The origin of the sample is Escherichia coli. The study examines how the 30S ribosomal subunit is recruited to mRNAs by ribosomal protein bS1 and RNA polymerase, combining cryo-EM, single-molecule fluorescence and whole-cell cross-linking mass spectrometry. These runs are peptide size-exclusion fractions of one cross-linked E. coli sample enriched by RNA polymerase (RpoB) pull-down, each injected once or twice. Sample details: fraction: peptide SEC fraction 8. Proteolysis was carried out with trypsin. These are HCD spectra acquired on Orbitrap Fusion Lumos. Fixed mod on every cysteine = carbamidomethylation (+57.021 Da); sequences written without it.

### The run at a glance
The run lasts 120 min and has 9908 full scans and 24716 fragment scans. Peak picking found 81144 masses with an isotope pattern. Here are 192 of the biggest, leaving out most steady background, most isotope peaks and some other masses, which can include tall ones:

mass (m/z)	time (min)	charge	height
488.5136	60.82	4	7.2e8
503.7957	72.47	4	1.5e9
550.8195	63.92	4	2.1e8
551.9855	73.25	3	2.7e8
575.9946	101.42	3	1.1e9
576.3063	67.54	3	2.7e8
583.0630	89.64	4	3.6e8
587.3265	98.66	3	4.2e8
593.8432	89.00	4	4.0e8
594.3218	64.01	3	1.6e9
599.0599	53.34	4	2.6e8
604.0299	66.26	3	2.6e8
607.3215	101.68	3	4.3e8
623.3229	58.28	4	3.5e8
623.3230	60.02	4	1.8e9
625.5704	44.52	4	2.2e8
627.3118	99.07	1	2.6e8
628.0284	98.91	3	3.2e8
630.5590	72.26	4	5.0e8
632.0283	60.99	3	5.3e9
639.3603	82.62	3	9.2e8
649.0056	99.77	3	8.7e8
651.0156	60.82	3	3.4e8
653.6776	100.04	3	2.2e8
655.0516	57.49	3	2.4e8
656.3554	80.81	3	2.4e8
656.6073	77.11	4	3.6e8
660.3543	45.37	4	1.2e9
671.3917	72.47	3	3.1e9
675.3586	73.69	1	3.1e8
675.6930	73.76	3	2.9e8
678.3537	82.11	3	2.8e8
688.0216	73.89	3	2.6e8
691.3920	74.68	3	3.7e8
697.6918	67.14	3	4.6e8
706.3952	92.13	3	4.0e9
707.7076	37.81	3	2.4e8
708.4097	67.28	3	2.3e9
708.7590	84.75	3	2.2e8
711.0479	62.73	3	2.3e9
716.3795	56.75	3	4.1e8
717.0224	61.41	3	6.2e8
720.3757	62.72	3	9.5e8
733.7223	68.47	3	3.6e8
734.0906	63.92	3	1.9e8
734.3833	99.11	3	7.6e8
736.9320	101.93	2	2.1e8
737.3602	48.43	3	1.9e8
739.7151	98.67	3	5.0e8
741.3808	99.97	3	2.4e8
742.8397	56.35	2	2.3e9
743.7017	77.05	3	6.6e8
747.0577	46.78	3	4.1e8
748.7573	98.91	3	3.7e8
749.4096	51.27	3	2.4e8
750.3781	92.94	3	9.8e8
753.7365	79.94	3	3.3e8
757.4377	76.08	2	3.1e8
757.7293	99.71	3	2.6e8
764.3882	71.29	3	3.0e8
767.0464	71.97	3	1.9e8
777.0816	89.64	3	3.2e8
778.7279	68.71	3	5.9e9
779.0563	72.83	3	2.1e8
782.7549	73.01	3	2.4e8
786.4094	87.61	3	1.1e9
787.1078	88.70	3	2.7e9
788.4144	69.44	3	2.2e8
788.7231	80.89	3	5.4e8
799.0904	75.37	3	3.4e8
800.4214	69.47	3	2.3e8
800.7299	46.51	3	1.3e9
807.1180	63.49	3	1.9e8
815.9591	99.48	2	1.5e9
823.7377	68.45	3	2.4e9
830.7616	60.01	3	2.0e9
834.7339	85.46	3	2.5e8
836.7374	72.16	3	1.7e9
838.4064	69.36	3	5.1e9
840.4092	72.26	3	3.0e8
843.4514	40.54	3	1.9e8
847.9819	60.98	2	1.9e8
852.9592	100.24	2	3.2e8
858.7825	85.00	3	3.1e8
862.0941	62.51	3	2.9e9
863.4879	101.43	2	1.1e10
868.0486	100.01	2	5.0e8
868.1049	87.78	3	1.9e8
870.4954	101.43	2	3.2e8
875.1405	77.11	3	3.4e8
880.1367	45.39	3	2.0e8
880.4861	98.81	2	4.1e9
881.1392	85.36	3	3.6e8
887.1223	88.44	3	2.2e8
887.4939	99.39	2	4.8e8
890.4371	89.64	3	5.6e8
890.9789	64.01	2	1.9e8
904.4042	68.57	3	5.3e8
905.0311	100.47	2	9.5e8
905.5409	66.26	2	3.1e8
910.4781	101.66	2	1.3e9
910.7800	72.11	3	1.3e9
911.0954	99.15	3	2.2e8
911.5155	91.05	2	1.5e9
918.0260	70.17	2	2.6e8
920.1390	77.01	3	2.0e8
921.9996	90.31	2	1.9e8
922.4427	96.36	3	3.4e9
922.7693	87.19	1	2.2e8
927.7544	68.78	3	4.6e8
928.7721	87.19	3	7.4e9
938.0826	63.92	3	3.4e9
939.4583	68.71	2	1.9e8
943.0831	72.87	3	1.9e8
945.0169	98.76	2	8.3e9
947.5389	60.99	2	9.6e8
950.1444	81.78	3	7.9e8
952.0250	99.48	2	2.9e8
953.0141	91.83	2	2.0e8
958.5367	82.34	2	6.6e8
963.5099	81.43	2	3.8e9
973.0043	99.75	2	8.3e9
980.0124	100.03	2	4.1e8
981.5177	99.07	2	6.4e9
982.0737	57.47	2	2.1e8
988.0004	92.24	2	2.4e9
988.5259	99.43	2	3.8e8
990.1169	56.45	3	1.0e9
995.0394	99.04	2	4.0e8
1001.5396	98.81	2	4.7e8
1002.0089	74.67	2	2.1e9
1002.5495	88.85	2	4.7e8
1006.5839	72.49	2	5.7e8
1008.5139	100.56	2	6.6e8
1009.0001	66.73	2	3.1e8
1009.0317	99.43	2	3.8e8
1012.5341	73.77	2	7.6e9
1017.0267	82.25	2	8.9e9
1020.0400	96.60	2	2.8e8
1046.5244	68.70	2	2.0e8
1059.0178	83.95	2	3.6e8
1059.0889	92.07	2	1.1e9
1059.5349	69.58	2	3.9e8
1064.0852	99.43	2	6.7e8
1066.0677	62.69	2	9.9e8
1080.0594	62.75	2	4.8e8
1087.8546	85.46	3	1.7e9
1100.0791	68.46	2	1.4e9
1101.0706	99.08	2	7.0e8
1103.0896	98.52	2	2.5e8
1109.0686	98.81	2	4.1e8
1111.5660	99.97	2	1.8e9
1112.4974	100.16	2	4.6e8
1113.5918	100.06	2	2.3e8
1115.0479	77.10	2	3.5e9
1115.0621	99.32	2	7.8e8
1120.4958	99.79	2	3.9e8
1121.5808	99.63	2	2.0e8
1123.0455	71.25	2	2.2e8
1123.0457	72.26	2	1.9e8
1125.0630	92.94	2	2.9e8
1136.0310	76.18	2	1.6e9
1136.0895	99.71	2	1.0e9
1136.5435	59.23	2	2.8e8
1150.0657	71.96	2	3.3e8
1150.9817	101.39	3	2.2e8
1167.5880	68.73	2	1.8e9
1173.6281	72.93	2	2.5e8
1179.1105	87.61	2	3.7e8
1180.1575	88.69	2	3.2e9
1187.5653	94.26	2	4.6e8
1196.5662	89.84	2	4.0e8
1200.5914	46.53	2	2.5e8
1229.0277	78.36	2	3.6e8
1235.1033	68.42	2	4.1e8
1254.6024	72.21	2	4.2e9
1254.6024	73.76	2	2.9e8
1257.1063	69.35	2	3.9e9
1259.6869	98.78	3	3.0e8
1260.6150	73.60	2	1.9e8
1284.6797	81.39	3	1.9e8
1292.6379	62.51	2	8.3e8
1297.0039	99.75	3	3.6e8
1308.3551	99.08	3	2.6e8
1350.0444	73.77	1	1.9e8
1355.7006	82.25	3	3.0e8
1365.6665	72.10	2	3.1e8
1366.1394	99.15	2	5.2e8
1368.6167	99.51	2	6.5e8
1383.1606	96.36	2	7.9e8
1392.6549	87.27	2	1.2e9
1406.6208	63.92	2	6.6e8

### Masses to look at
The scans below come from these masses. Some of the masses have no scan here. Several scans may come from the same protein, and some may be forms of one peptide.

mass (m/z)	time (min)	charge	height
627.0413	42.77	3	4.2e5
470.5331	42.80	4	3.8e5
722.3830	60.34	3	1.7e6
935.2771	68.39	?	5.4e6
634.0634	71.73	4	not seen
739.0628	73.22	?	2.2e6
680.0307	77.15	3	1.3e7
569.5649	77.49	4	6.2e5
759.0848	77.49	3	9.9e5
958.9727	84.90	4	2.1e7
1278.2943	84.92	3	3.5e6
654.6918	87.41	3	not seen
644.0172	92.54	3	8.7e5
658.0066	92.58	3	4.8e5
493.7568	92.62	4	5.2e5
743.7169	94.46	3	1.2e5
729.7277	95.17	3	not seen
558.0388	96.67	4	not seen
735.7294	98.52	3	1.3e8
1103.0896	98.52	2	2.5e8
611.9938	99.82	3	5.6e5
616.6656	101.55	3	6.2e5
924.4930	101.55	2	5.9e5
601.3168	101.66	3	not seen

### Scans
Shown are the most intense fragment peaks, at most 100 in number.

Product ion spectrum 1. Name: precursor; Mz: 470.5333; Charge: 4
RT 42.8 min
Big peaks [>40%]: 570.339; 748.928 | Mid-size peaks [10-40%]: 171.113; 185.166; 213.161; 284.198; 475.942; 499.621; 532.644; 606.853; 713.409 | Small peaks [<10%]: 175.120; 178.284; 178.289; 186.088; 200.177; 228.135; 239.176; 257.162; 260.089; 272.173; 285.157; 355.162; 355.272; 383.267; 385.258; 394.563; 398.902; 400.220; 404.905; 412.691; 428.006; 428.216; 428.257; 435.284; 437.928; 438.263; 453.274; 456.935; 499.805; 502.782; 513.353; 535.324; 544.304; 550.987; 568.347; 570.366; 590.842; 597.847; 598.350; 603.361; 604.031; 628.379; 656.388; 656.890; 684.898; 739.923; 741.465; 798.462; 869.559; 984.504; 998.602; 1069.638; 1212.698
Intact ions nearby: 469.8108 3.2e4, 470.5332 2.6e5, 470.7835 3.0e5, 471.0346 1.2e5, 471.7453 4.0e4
Leading candidate: AVLVAGGVE(me)AEKLDKLPR (confidence 90%)
Fragment ions:
171.113	b2
175.120	y1
185.166	internal VL-CO
186.088	internal AGG
213.161	internal VL
228.135	internal VAG
272.173	y2
284.198	b3
285.157	internal VAGG
355.272	a4
383.267	b4
385.258	y3
404.905	y10³⁺
428.006	y16⁴⁺
428.257	y16⁴⁺ isotope
435.284	y7²⁺
437.928	y11³⁺
438.263	y11³⁺ isotope
456.935	y12³⁺
475.942	y13³⁺
499.621	y14³⁺
499.805	y8²⁺
513.353	y4
532.644	y15³⁺
535.324	y9²⁺
568.347	b7
570.339	y16³⁺
597.847	y10-H2O²⁺
598.350	y10-H2O²⁺ isotope
603.361	y17³⁺
606.853	y10²⁺
628.379	y5
656.388	y11²⁺
684.898	y12²⁺
713.409	y13²⁺
739.923	y14-H2O²⁺
741.465	y6
748.928	y14²⁺
798.462	y15²⁺
869.559	y7
998.602	y8
1069.638	y9
1212.698	y10

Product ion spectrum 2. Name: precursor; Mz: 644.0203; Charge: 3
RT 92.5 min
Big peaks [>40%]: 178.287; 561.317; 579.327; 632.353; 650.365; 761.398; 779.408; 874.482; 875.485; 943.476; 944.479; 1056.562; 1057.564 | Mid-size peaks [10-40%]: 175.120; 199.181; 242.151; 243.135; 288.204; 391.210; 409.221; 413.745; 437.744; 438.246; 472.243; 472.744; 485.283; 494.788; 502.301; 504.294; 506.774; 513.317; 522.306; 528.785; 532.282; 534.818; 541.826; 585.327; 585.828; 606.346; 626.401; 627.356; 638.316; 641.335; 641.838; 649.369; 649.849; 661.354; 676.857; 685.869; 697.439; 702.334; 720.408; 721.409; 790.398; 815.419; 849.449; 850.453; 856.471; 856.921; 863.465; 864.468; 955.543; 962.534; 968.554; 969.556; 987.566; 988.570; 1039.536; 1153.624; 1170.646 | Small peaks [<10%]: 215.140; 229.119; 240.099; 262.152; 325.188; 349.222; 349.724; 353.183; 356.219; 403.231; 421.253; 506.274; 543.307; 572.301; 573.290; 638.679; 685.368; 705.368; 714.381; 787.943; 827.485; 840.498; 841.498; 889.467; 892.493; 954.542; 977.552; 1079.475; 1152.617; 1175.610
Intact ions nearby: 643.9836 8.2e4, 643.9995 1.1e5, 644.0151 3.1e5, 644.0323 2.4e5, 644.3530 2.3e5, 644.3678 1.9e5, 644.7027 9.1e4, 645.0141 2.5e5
Leading candidate: KDLSEELQILE(-h2o)AGLFSR (confidence 35%); KDLSEELQILEAGLFS(-h2o)R (confidence 25%)
Fragment ions (top candidate):
175.120	y1
240.099	internal E(-h2o)AG
242.151	internal AGL
262.152	y2
353.183	internal LE(-h2o)AG
391.210	y3-H2O
409.221	y3
437.744	y8²⁺
472.243	b8²⁺
485.283	y9-H2O²⁺
504.294	y4-H2O
522.306	y4
528.785	b9²⁺
561.317	y5-H2O
573.290	b5
579.327	y5
585.327	b10²⁺
606.346	y11-NH3²⁺
632.353	y6-H2O
650.365	y6
702.334	b6
761.398	y7
815.419	b7
856.471	y8-H2O
874.482	y8
875.485	y8 isotope
943.476	b8
969.556	y9-H2O
987.566	y9
988.570	y9 isotope
1039.536	b9-NH3
1056.562	b9
1057.564	b9 isotope
1152.617	b10-NH3

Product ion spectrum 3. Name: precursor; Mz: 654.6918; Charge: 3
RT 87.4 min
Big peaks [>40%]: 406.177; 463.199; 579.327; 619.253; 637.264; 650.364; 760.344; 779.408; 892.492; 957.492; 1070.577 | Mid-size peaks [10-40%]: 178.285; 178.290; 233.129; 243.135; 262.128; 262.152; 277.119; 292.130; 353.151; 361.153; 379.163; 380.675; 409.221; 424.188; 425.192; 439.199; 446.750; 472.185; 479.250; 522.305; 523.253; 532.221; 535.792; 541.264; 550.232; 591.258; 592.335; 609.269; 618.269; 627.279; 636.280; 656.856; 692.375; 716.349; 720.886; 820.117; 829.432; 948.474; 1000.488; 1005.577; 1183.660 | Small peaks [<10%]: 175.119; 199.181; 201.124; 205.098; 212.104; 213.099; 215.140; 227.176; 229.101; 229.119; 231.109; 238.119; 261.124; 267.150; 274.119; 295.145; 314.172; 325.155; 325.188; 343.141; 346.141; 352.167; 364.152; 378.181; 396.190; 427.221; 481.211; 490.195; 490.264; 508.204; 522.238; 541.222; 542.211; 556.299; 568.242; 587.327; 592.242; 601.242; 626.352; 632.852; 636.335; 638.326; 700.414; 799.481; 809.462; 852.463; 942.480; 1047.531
Leading candidate: KDLSE(me)ELQILEAGLFSR (confidence 40%); KDLSEE(me)LQILEAGLFSR (confidence 40%); KD(me)LSEELQILEAGLFSR (confidence 5%)
Fragment ions (top candidate):
175.119	y1
199.181	internal IL-CO
201.124	internal LS
215.140	internal EL-CO
227.176	internal IL
229.119	internal DL
243.135	internal EL
262.152	y2
314.172	internal LEA
409.221	y3
427.221	b4-NH3
446.750	y8²⁺
479.250	b8²⁺
522.305	y4
535.792	b9²⁺
579.327	y5
592.335	b10²⁺
650.364	y6
656.856	b11²⁺
692.375	b12²⁺
716.349	b6
720.886	b13²⁺
779.408	y7
829.432	b7
892.492	y8
957.492	b8
1005.577	y9
1070.577	b9
1183.660	b10

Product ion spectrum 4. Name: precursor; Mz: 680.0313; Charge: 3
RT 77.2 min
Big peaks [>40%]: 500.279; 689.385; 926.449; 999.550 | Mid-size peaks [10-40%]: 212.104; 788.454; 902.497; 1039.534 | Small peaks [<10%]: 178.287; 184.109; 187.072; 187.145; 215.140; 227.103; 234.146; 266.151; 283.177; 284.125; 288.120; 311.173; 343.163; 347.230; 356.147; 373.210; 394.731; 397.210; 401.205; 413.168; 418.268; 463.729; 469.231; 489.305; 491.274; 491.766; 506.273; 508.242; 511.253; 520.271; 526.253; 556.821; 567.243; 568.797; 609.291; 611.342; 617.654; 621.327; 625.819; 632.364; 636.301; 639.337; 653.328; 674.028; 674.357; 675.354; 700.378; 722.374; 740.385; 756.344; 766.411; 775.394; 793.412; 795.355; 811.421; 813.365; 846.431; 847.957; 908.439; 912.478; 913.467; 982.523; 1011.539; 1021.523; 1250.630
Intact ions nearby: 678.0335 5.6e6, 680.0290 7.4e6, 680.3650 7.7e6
Leading candidate: LGPEEITADIPNVGE(me)AALSK (confidence 90%)
Fragment ions:
184.109	internal PN-CO
187.072	internal AD
187.145	internal IT-CO
212.104	internal PN
215.140	internal IT
227.103	internal PE
234.146	y2
284.125	internal GPE
288.120	internal TAD
311.173	internal PNV
343.163	internal GE(me)AA
347.230	y3
356.147	internal PEE
394.731	y8²⁺
397.210	b4
401.205	internal ITAD
413.168	internal GPEE
418.268	y4
469.231	internal PEEI
489.305	y5
491.274	y10-H2O²⁺
491.766	y10-NH3²⁺
500.279	y10²⁺
508.242	b5-H2O
511.253	internal PNVGE(me)
526.253	b5
556.821	y11²⁺
611.342	a6
621.327	b6-H2O
632.364	y6
639.337	b6
674.028	precursor-H2O³⁺
674.357	precursor-NH3³⁺
689.385	y7
700.378	y14²⁺
722.374	b7-H2O
740.385	b7
788.454	y8
793.412	b8-H2O
811.421	b8
902.497	y9
908.439	b9-H2O
926.449	b9
982.523	y10-NH3
999.550	y10
1011.539	a10
1021.523	b10-H2O
1039.534	b10
1250.630	b12

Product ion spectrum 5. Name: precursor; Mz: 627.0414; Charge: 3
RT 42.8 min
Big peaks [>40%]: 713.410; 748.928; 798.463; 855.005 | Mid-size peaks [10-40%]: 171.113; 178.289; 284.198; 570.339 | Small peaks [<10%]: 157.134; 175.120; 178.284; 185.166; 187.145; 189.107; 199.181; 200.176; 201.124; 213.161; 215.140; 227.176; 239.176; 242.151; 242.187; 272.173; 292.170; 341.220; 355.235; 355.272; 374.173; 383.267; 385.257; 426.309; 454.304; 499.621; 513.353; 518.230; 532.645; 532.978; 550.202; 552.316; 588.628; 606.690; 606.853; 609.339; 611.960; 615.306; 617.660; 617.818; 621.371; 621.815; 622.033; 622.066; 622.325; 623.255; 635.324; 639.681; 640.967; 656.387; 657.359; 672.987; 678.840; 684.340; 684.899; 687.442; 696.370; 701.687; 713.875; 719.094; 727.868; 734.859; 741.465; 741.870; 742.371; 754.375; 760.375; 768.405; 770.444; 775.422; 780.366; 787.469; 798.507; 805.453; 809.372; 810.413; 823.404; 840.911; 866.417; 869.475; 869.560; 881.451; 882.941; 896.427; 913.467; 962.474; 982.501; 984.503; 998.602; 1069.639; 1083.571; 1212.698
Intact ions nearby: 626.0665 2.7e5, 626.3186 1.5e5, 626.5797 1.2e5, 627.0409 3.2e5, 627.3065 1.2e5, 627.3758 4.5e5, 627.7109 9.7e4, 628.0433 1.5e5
The same neutral mass as scan 1, in a different charge state and at about the same time. Shared peaks include that scan's y10²⁺, y11²⁺, y12²⁺, y13²⁺, y14²⁺, y15²⁺, y15³⁺ and y16³⁺.
Leading candidate: AVLVAGGVE(me)AEKLDKLPR (confidence 90%)
Fragment ions:
171.113	b2
175.120	y1
185.166	internal VL-CO
213.161	internal VL
242.187	internal KL
272.173	y2
284.198	b3
341.220	internal LVAG
355.272	a4
383.267	b4
385.257	y3
426.309	a5
454.304	b5
513.353	y4
532.645	y15³⁺
532.978	y15³⁺ isotope
570.339	y16³⁺
606.853	y10²⁺
621.371	precursor-NH3³⁺
656.387	y11²⁺
684.899	y12²⁺
713.410	y13²⁺
741.465	y6
748.928	y14²⁺
798.463	y15²⁺
855.005	y16²⁺
869.560	y7
998.602	y8
1069.639	y9
1212.698	y10

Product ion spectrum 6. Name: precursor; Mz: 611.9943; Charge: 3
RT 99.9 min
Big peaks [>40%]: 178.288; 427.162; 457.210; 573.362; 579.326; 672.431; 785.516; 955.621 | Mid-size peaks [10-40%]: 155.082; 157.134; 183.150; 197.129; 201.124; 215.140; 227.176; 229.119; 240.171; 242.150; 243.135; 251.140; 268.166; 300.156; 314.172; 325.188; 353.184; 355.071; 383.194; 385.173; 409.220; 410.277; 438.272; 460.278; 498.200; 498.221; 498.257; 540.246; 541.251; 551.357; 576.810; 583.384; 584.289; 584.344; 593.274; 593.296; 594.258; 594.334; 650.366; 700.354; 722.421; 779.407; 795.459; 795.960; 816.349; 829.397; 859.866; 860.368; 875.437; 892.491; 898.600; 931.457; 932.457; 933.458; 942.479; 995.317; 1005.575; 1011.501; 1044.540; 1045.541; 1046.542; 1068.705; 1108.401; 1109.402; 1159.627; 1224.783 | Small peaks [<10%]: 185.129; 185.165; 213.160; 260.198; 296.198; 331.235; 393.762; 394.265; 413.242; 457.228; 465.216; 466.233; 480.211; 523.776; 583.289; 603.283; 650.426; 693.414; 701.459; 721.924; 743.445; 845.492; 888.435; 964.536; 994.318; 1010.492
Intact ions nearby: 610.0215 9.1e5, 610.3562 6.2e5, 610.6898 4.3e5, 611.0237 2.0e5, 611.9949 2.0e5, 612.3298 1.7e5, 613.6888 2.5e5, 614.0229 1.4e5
Leading candidate: no reliable match

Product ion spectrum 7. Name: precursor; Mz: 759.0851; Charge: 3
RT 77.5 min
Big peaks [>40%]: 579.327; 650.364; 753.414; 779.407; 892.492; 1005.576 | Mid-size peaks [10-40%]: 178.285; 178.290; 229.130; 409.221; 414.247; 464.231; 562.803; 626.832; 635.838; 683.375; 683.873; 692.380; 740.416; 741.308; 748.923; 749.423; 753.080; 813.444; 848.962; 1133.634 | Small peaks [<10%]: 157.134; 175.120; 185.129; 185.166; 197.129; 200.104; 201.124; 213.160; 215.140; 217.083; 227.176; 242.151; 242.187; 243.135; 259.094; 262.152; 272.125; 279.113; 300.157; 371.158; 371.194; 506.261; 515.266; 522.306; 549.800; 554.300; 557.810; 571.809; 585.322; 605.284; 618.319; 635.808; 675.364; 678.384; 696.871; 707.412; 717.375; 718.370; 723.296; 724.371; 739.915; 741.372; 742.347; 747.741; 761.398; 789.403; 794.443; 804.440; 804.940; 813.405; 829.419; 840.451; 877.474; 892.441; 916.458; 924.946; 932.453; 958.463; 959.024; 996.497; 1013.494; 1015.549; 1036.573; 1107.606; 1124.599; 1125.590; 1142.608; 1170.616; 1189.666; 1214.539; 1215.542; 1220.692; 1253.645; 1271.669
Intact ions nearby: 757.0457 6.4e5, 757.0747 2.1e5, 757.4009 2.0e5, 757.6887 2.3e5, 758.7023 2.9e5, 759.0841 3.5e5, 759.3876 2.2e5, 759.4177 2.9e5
Leading candidate: QAKKDLSEELQILEAGLFSR (confidence 99%)
Fragment ions:
175.120	y1
200.104	b2
201.124	internal LS
215.140	internal EL-CO
217.083	internal SE
227.176	internal IL
242.151	internal LQ
243.135	internal EL
259.094	internal EE
262.152	y2
371.194	internal ELQ
409.221	y3
506.261	b9-H2O²⁺
515.266	b9²⁺
522.306	y4
554.300	b5-NH3
562.803	b10-H2O²⁺
571.809	b10²⁺
579.327	y5
626.832	b11-H2O²⁺
635.838	b11²⁺
650.364	y6
683.375	b12-H2O²⁺
683.873	b12-NH3²⁺
692.380	b12²⁺
739.915	b13-H2O²⁺
740.416	b13-NH3²⁺
748.923	b13²⁺
749.423	b13²⁺ isotope
753.080	precursor-H2O³⁺
753.414	precursor-NH3³⁺
761.398	y7-H2O
779.407	y7
804.440	b14-H2O²⁺
804.940	b14-H2O²⁺ isotope
813.444	b14²⁺
840.451	b15-NH3²⁺
848.962	b15²⁺
877.474	b16²⁺
892.492	y8
1005.576	y9
1124.599	b10-H2O
1125.590	b10-NH3
1133.634	y10
1142.608	b10
1253.645	b11-NH3

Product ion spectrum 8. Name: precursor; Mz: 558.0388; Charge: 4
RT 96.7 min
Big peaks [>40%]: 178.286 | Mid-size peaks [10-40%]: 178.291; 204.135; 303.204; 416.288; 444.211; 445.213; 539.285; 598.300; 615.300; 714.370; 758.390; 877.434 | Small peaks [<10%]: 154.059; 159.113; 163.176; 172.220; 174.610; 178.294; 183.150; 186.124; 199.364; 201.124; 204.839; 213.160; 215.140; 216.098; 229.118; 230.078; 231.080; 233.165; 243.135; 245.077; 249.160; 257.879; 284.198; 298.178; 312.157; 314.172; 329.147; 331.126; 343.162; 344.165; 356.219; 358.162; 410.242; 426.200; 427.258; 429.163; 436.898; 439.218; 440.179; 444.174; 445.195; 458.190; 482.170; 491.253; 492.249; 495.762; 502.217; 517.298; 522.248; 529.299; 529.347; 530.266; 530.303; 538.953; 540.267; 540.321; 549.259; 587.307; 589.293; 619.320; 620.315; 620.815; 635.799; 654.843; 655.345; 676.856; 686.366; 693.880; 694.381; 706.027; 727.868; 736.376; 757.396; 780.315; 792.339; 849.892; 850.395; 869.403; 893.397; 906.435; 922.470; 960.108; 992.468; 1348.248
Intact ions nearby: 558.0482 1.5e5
Leading candidate: LDESGIVYIGAEVTGGDILVGK with an aluminium ion in place of three protons (+23.958 Da); the site is not settled (confidence 90%)
Fragment ions:
186.124	y2-H2O
201.124	a2
204.135	y2
216.098	internal TGG
229.118	b2
230.078	internal GGD
303.204	y3
331.126	internal TGGD
343.162	internal GGDI
358.162	b3
416.288	y4
445.195	b4
502.217	b5
587.307	a6
615.300	b6
620.315	y13²⁺
676.856	y14²⁺
714.370	b7
758.390	y15²⁺
877.434	b8

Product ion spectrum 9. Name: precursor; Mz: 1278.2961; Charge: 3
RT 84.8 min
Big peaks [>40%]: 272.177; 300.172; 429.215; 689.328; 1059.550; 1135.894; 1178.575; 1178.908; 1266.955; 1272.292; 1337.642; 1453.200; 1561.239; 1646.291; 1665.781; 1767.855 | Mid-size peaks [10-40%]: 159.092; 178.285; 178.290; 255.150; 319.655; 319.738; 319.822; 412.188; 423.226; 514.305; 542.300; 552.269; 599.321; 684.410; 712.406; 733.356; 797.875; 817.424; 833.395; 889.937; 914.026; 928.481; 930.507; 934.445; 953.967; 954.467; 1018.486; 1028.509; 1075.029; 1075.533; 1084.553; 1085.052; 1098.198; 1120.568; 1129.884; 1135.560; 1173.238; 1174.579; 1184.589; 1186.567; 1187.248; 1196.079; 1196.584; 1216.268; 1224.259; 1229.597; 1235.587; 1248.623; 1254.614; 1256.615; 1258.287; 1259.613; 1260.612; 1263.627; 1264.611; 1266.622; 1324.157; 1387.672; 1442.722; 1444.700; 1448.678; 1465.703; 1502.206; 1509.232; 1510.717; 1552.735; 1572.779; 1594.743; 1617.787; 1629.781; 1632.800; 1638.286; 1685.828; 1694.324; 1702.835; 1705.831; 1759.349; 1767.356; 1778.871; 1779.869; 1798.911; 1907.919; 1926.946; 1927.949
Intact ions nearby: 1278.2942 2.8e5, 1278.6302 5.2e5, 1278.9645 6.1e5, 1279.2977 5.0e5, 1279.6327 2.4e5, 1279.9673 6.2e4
Leading candidate: WLELGLTDEEKQNQLEQLAEQYDELKHEFEK (confidence 99%)
Fragment ions:
159.092	imm. W
272.177	a2
300.172	b2
423.226	y3
429.215	b3
514.305	a4
542.300	b4
552.269	y4
599.321	b5
684.410	a6
689.328	y5
712.406	b6
733.356	y11²⁺
797.875	y12²⁺
817.424	y6
833.395	y13²⁺
889.937	y14²⁺
928.481	b8
930.507	y7
953.967	y15²⁺
954.467	y15²⁺ isotope
1018.486	y16²⁺
1059.550	y8
1075.029	y17²⁺
1075.533	y17²⁺ isotope
1084.553	b18²⁺
1085.052	b18²⁺ isotope
1135.560	y28³⁺
1135.894	y28³⁺ isotope
1174.579	y9
1178.575	y29³⁺
1178.908	y29³⁺ isotope
1184.589	b20²⁺
1186.567	b10
1196.079	y19²⁺
1196.584	y19²⁺ isotope
1216.268	y30³⁺
1248.623	b21²⁺
1272.292	precursor-H2O³⁺
1324.157	y21²⁺
1337.642	y10
1387.672	b23²⁺
1442.722	b12
1444.700	y23-NH3²⁺
1448.678	y11-NH3
1453.200	y23²⁺
1465.703	y11
1502.206	y24-NH3²⁺
1510.717	y24²⁺
1552.735	y25-NH3²⁺
1561.239	y25²⁺
1572.779	b26²⁺
1594.743	y12
1617.787	y26²⁺
1632.800	b27-NH3²⁺
1646.291	y27²⁺
1665.781	y13
1694.324	y28-NH3²⁺
1702.835	y28²⁺
1705.831	b28²⁺
1767.356	y29²⁺
1778.871	y14
1779.869	y14 isotope
1926.946	b16
1927.949	b16 isotope

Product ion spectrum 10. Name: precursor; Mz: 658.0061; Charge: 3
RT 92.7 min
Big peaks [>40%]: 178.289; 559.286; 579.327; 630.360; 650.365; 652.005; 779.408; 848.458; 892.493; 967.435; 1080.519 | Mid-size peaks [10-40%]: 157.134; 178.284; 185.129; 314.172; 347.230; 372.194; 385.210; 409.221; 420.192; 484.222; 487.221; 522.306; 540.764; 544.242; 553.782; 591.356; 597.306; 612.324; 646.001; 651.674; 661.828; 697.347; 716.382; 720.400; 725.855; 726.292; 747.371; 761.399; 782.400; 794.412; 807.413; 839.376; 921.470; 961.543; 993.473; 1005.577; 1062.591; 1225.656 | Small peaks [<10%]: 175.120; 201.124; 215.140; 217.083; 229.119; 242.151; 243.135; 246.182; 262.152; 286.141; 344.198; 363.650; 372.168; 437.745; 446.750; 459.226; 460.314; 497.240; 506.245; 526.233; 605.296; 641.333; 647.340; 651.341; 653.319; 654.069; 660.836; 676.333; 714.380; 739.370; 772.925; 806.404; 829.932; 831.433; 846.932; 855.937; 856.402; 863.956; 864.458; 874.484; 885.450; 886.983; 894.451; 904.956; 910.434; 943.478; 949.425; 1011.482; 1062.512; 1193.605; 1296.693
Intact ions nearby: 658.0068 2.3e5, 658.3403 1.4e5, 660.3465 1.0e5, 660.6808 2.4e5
Against scan 7, this peptide measures about 303.24 Da lighter. The peaks in common include that scan's y2, y3, y4, y5, y6, y7, y8 and y9. Moved by the same mass, divided by the ion's charge: that scan's b9²⁺ to 363.650 (b6²⁺ here), b10 to 839.376 (b7 here), b10²⁺ to 420.192 (b7²⁺ here), b11²⁺ to 484.222 (b8²⁺ here), b12²⁺ to 540.764 (b9²⁺ here).
Leading candidate: KDLSEELQILEAGLFSR with an aluminium ion in place of three protons (+23.958 Da) (unlocalised) (confidence 90%)
Fragment ions:
175.120	y1
201.124	internal LS
215.140	internal EL-CO
229.119	internal DL
242.151	internal LQ
243.135	internal EL
262.152	y2
314.172	internal LEA
363.650	b6²⁺
409.221	y3
420.192	b7²⁺
437.745	y8-H2O²⁺
446.750	y8²⁺
484.222	b8²⁺
522.306	y4
540.764	b9²⁺
579.327	y5
597.306	b10²⁺
650.365	y6
652.005	precursor-H2O³⁺
653.319	b11-NH3²⁺
661.828	b11²⁺
697.347	b12²⁺
725.855	b13²⁺
726.292	b6
761.399	y7-H2O
779.408	y7
782.400	b14²⁺
839.376	b7
846.932	b15-H2O²⁺
855.937	b15²⁺
874.484	y8-H2O
892.493	y8
949.425	b8-H2O
967.435	b8
1005.577	y9
1062.512	b9-H2O
1080.519	b9
1193.605	b10

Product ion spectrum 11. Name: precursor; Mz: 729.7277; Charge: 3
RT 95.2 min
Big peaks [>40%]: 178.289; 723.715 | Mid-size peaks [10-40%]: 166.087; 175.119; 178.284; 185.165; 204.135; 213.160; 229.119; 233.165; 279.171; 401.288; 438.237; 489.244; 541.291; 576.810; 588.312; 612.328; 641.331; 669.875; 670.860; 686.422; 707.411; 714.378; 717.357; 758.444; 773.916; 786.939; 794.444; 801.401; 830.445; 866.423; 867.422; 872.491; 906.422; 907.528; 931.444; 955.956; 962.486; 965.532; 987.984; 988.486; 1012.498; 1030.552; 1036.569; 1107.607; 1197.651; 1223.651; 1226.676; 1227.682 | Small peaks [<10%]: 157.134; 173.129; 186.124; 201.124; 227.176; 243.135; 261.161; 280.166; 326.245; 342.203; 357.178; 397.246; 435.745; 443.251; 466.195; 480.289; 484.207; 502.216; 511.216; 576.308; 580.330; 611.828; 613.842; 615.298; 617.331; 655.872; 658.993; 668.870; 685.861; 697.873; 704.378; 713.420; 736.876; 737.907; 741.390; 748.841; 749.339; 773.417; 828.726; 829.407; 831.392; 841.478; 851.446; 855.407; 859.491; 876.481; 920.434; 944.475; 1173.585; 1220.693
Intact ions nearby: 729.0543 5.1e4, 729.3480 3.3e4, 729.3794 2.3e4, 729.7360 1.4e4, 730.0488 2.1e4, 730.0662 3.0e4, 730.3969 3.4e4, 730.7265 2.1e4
Leading candidate: LDESGIVYIGAE(-h2o)VTGGDILVGK (confidence 35%)
Fragment ions:
186.124	y2-H2O
201.124	a2
204.135	y2
229.119	b2
484.207	b5-H2O
502.216	b5
615.298	b6
655.872	y14²⁺
723.715	precursor-H2O³⁺
758.444	y8
786.939	y16²⁺
841.478	y9-H2O
859.491	y9
1197.651	y13

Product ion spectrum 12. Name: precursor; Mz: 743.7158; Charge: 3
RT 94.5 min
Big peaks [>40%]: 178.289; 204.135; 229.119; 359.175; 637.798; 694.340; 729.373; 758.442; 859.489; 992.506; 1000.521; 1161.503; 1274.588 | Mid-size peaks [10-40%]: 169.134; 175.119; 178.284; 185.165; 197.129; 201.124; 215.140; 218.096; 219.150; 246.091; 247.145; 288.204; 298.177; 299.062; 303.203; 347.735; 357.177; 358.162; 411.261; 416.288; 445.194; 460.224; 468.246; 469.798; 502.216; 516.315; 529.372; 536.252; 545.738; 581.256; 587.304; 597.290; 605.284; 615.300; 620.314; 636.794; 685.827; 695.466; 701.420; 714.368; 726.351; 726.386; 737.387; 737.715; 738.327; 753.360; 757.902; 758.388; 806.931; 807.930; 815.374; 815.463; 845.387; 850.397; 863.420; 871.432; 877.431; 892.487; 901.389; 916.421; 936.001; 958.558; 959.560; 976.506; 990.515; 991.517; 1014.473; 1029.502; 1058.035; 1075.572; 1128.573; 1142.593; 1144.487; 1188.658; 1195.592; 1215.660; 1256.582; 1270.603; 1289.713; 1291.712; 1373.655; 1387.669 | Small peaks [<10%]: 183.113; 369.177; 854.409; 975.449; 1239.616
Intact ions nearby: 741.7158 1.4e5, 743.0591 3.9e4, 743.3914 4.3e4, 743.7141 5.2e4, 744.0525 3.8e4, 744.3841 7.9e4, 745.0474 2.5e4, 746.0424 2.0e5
The same neutral mass as scan 8, at another charge, but 2 min earlier. Recurring here: that scan's b6, b7, b8, y2, y3, y4, y13²⁺ and y15²⁺.
Leading candidate: LDESGIVYIGAEVTGGDILVGK, carrying an aluminium ion in place of three protons (+23.958 Da) at an undetermined site (confidence 90%)
Fragment ions:
201.124	a2
204.135	y2
229.119	b2
303.203	y3
358.162	b3
416.288	y4
445.194	b4
502.216	b5
529.372	y5
587.304	a6
597.290	b6-H2O
615.300	b6
620.314	y13²⁺
701.420	y7
714.368	b7
737.715	precursor-H2O³⁺
758.388	y15²⁺
758.442	y8
859.489	y9
877.431	b8
958.558	y10
959.560	y10 isotope
990.515	b9
992.506	y20-NH3²⁺
1239.616	y13

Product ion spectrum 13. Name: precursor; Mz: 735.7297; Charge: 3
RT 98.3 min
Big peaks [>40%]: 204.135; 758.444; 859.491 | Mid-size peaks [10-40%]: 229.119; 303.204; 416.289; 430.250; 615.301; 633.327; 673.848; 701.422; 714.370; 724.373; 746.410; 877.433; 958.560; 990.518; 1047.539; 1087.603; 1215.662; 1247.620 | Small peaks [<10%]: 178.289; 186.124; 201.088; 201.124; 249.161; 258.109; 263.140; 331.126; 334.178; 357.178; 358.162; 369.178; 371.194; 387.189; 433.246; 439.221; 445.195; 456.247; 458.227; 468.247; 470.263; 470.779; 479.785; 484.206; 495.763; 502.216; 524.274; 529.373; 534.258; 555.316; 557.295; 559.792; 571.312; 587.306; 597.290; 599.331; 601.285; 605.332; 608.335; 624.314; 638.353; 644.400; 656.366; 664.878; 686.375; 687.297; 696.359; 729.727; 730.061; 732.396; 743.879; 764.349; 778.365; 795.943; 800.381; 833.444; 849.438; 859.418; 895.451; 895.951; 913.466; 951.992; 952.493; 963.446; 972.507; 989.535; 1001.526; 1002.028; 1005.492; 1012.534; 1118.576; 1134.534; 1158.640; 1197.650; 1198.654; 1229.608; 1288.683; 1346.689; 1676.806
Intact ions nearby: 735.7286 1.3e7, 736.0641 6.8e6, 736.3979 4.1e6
Against scan 12, the neutral mass is about 23.96 Da lighter. Shared peaks include that scan's y2, y3, y4, y5, y7, y8, y9 and y10. Moved by the same mass, divided by the ion's charge: scan 12's y13 to 1215.662, y13²⁺ to 608.335, y15²⁺ to 746.410.
Leading candidate: LDESGIVYIGAEVTGGDILVGK (confidence 99%)
Fragment ions:
186.124	y2-H2O
201.088	internal AE
201.124	a2
204.135	y2
229.119	b2
258.109	internal GAE
263.140	internal VY
303.204	y3
331.126	internal TGGD
334.178	internal YIG
357.178	internal GAEV
358.162	b3
371.194	internal IGAE
387.189	internal ESGI
416.289	y4
430.250	y9²⁺
433.246	internal GIVY
445.195	b4
470.779	y10-H2O²⁺
479.785	y10²⁺
484.206	b5-H2O
502.216	b5
529.373	y5
571.312	y12-NH3²⁺
587.306	a6
597.290	b6-H2O
599.331	y13-H2O²⁺
608.335	y13²⁺
615.301	b6
644.400	y6
656.366	y14-NH3²⁺
664.878	y14²⁺
686.375	a7
696.359	b7-H2O
701.422	y7
714.370	b7
729.727	precursor-H2O³⁺
730.061	precursor-NH3³⁺
746.410	y15²⁺
758.444	y8
795.943	y16²⁺
849.438	a8
859.418	b8-H2O
859.491	y9
877.433	b8
958.560	y10
972.507	b9-H2O
990.518	b9
1047.539	b10
1087.603	y11
1118.576	b11
1158.640	y12
1197.650	y13-H2O
1198.654	y13-H2O isotope
1215.662	y13
1229.608	b12-H2O
1247.620	b12
1346.689	b13
1676.806	b17

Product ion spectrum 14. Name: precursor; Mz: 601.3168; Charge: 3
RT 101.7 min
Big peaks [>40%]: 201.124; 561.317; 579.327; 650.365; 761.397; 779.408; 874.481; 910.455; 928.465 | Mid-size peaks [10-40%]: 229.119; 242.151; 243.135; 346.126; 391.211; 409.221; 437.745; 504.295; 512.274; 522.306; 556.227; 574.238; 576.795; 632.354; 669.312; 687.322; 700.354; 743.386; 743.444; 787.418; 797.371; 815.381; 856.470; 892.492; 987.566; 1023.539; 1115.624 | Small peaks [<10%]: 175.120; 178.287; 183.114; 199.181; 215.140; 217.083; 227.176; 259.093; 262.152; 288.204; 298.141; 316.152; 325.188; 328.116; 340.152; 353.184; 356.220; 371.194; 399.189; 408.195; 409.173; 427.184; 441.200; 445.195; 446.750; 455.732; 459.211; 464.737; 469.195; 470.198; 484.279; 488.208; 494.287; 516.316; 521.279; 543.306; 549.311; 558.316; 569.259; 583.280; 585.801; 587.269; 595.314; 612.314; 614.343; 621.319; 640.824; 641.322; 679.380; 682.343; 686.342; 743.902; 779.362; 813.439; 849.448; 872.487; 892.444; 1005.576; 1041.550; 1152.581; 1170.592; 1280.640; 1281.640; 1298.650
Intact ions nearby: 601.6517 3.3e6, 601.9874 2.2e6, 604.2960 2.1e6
Against scan 7, the neutral mass is about 473.30 Da lighter. Shared peaks include that scan's y1, y2, y3, y4, y5 and y6.
Leading candidate: DLSEELQILE(-h2o)AGLFSR (confidence 80%)
Fragment ions:
175.120	y1
199.181	internal IL-CO
201.124	a2
215.140	internal EL-CO
217.083	internal SE
227.176	internal IL
229.119	b2
242.151	internal LQ
243.135	internal EL
259.093	internal EE
262.152	y2
298.141	b3-H2O
316.152	b3
328.116	internal SEE-H2O
346.126	internal SEE
353.184	internal LE(-h2o)AG
371.194	internal ELQ
391.211	y3-H2O
409.221	y3
427.184	b4-H2O
437.745	y8²⁺
445.195	b4
459.211	internal LSEE
484.279	internal ELQI
494.287	y9²⁺
504.295	y4-H2O
522.306	y4
549.311	y10-H2O²⁺
556.227	b5-H2O
558.316	y10²⁺
561.317	y5-H2O
574.238	b5
579.327	y5
595.314	precursor-H2O³⁺
632.354	y6-H2O
650.365	y6
669.312	b6-H2O
679.380	y12²⁺
687.322	b6
743.386	y7-H2O
743.902	y13²⁺
761.397	y7
787.418	y14²⁺
797.371	b7-H2O
815.381	b7
856.470	y8-H2O
874.481	y8
910.455	b8-H2O
928.465	b8
987.566	y9
1023.539	b9-H2O
1041.550	b9
1115.624	y10
1152.581	b10
1280.640	b12
1281.640	b12 isotope

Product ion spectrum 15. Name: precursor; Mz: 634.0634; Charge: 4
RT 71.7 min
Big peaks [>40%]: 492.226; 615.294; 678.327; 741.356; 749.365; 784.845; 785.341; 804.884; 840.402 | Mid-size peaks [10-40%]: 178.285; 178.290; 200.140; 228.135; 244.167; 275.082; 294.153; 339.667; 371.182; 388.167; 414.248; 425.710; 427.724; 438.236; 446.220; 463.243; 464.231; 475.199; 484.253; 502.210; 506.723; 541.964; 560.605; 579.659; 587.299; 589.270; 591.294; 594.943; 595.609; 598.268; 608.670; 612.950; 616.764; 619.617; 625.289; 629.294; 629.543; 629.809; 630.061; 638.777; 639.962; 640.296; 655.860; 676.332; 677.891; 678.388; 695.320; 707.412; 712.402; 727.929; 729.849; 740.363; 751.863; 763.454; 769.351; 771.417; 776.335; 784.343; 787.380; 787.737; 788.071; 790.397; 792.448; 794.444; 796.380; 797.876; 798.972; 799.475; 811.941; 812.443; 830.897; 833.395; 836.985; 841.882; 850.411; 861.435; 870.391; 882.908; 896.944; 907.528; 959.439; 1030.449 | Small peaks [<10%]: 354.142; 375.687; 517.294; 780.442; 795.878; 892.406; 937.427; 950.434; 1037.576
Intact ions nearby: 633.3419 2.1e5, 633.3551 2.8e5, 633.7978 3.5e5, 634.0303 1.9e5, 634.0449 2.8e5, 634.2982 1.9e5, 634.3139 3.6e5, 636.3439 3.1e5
Leading candidate: unidentified

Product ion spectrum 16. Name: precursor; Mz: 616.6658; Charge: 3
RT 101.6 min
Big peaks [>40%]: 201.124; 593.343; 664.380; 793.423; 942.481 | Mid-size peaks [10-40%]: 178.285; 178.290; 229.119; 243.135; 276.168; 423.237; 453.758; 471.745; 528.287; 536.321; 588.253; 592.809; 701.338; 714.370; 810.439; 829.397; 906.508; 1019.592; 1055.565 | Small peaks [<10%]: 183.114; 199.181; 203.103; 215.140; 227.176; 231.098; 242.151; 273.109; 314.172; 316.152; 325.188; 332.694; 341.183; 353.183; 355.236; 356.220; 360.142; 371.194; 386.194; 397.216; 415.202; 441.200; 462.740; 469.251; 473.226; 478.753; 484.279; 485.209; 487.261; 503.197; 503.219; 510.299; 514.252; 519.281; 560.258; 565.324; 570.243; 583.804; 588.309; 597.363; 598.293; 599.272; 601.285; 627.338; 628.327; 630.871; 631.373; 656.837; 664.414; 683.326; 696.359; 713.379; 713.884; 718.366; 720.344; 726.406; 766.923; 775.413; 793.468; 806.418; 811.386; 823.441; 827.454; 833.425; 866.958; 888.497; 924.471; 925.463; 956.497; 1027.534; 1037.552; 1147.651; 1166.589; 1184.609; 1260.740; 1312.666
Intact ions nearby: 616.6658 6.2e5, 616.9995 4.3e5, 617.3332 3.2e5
Leading candidate: DLSE(me)ELQILEAGLFSR(me) (confidence 85%)
Fragment ions:
199.181	internal IL-CO
201.124	a2
203.103	internal SE(me)-CO
215.140	internal EL-CO
227.176	internal IL
229.119	b2
231.098	internal SE(me)
242.151	internal LQ
243.135	internal EL
273.109	internal E(me)E
276.168	y2
314.172	internal LEA
316.152	b3
332.694	y6²⁺
353.183	internal ELQ-H2O
355.236	internal LQI
356.220	internal ILE
360.142	internal SE(me)E
371.194	internal ELQ
386.194	internal E(me)EL
397.216	y7²⁺
423.237	y3
441.200	b4-H2O
453.758	y8²⁺
473.226	internal LSE(me)E
484.279	internal ELQI
510.299	y9²⁺
514.252	internal E(me)ELQ
536.321	y4
560.258	a5
565.324	y10-H2O²⁺
570.243	b5-H2O
588.253	b5
593.343	y5
630.871	y11²⁺
631.373	y11²⁺ isotope
664.380	y6
683.326	b6-H2O
701.338	b6
766.923	y13²⁺
775.413	y7-H2O
793.423	y7
810.439	y14²⁺
811.386	b7-H2O
829.397	b7
888.497	y8-H2O
906.508	y8
924.471	b8-H2O
925.463	b8-NH3
942.481	b8
1019.592	y9
1037.552	b9-H2O
1055.565	b9
1147.651	y10
1166.589	b10-H2O
1184.609	b10
1260.740	y11
1312.666	b12

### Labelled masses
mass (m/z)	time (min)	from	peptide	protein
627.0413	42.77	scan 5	AVLVAGGVE(me)AEKLDKLPR	rpoB
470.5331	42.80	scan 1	AVLVAGGVE(me)AEKLDKLPR	rpoB
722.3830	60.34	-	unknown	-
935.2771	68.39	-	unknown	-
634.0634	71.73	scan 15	unknown	-
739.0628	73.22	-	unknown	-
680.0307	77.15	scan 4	LGPEEITADIPNVGE(me)AALSK	rpoB
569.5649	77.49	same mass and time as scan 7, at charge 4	QAKKDLSEELQILEAGLFSR	rpoB
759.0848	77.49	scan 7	QAKKDLSEELQILEAGLFSR	rpoB
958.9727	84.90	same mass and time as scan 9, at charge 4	WLELGLTDEEKQNQLEQLAEQYDELKHEFEK	rpoB
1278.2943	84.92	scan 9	WLELGLTDEEKQNQLEQLAEQYDELKHEFEK	rpoB
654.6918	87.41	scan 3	KDLSE(me)ELQILEAGLFSR (site uncertain)	rpoB
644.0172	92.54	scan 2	KDLSEELQILE(-h2o)AGLFSR (only a guess)	rpoB, if the peptide is right
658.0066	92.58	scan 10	KDLSEELQILEAGLFSR and an aluminium ion in place of three protons (+23.958 Da), position not fixed by the fragments	rpoB
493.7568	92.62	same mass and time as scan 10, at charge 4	KDLSEELQILEAGLFSR and an aluminium ion in place of three protons (+23.958 Da), position not fixed by the fragments	rpoB
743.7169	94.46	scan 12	LDESGIVYIGAEVTGGDILVGK, carrying an aluminium ion in place of three protons (+23.958 Da) at an undetermined site	rpoB
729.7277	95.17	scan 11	LDESGIVYIGAE(-h2o)VTGGDILVGK (only a guess)	rpoB, if the peptide is right
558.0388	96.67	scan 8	LDESGIVYIGAEVTGGDILVGK and an aluminium ion in place of three protons (+23.958 Da), position not fixed by the fragments	rpoB
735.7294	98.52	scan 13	LDESGIVYIGAEVTGGDILVGK	rpoB
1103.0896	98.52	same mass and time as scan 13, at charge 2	LDESGIVYIGAEVTGGDILVGK	rpoB
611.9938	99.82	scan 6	unknown	-
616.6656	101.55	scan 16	DLSE(me)ELQILEAGLFSR(me)	rpoB
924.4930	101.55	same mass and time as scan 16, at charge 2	DLSE(me)ELQILEAGLFSR(me)	rpoB
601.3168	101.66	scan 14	DLSEELQILE(-h2o)AGLFSR (uncertain)	rpoB, if the peptide is right

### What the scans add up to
- Scans 1, 3, 4, 5, 7, 8, 9, 10, 12, 13 and 16: 7 peptides of DNA-directed RNA polymerase subunit beta (rpoB, P0A8V4). These scans cover residues 845-886, 955-974, 977-994 and 997-1027 of its 1342 residues. Scans 2, 11 and 14 may belong here too.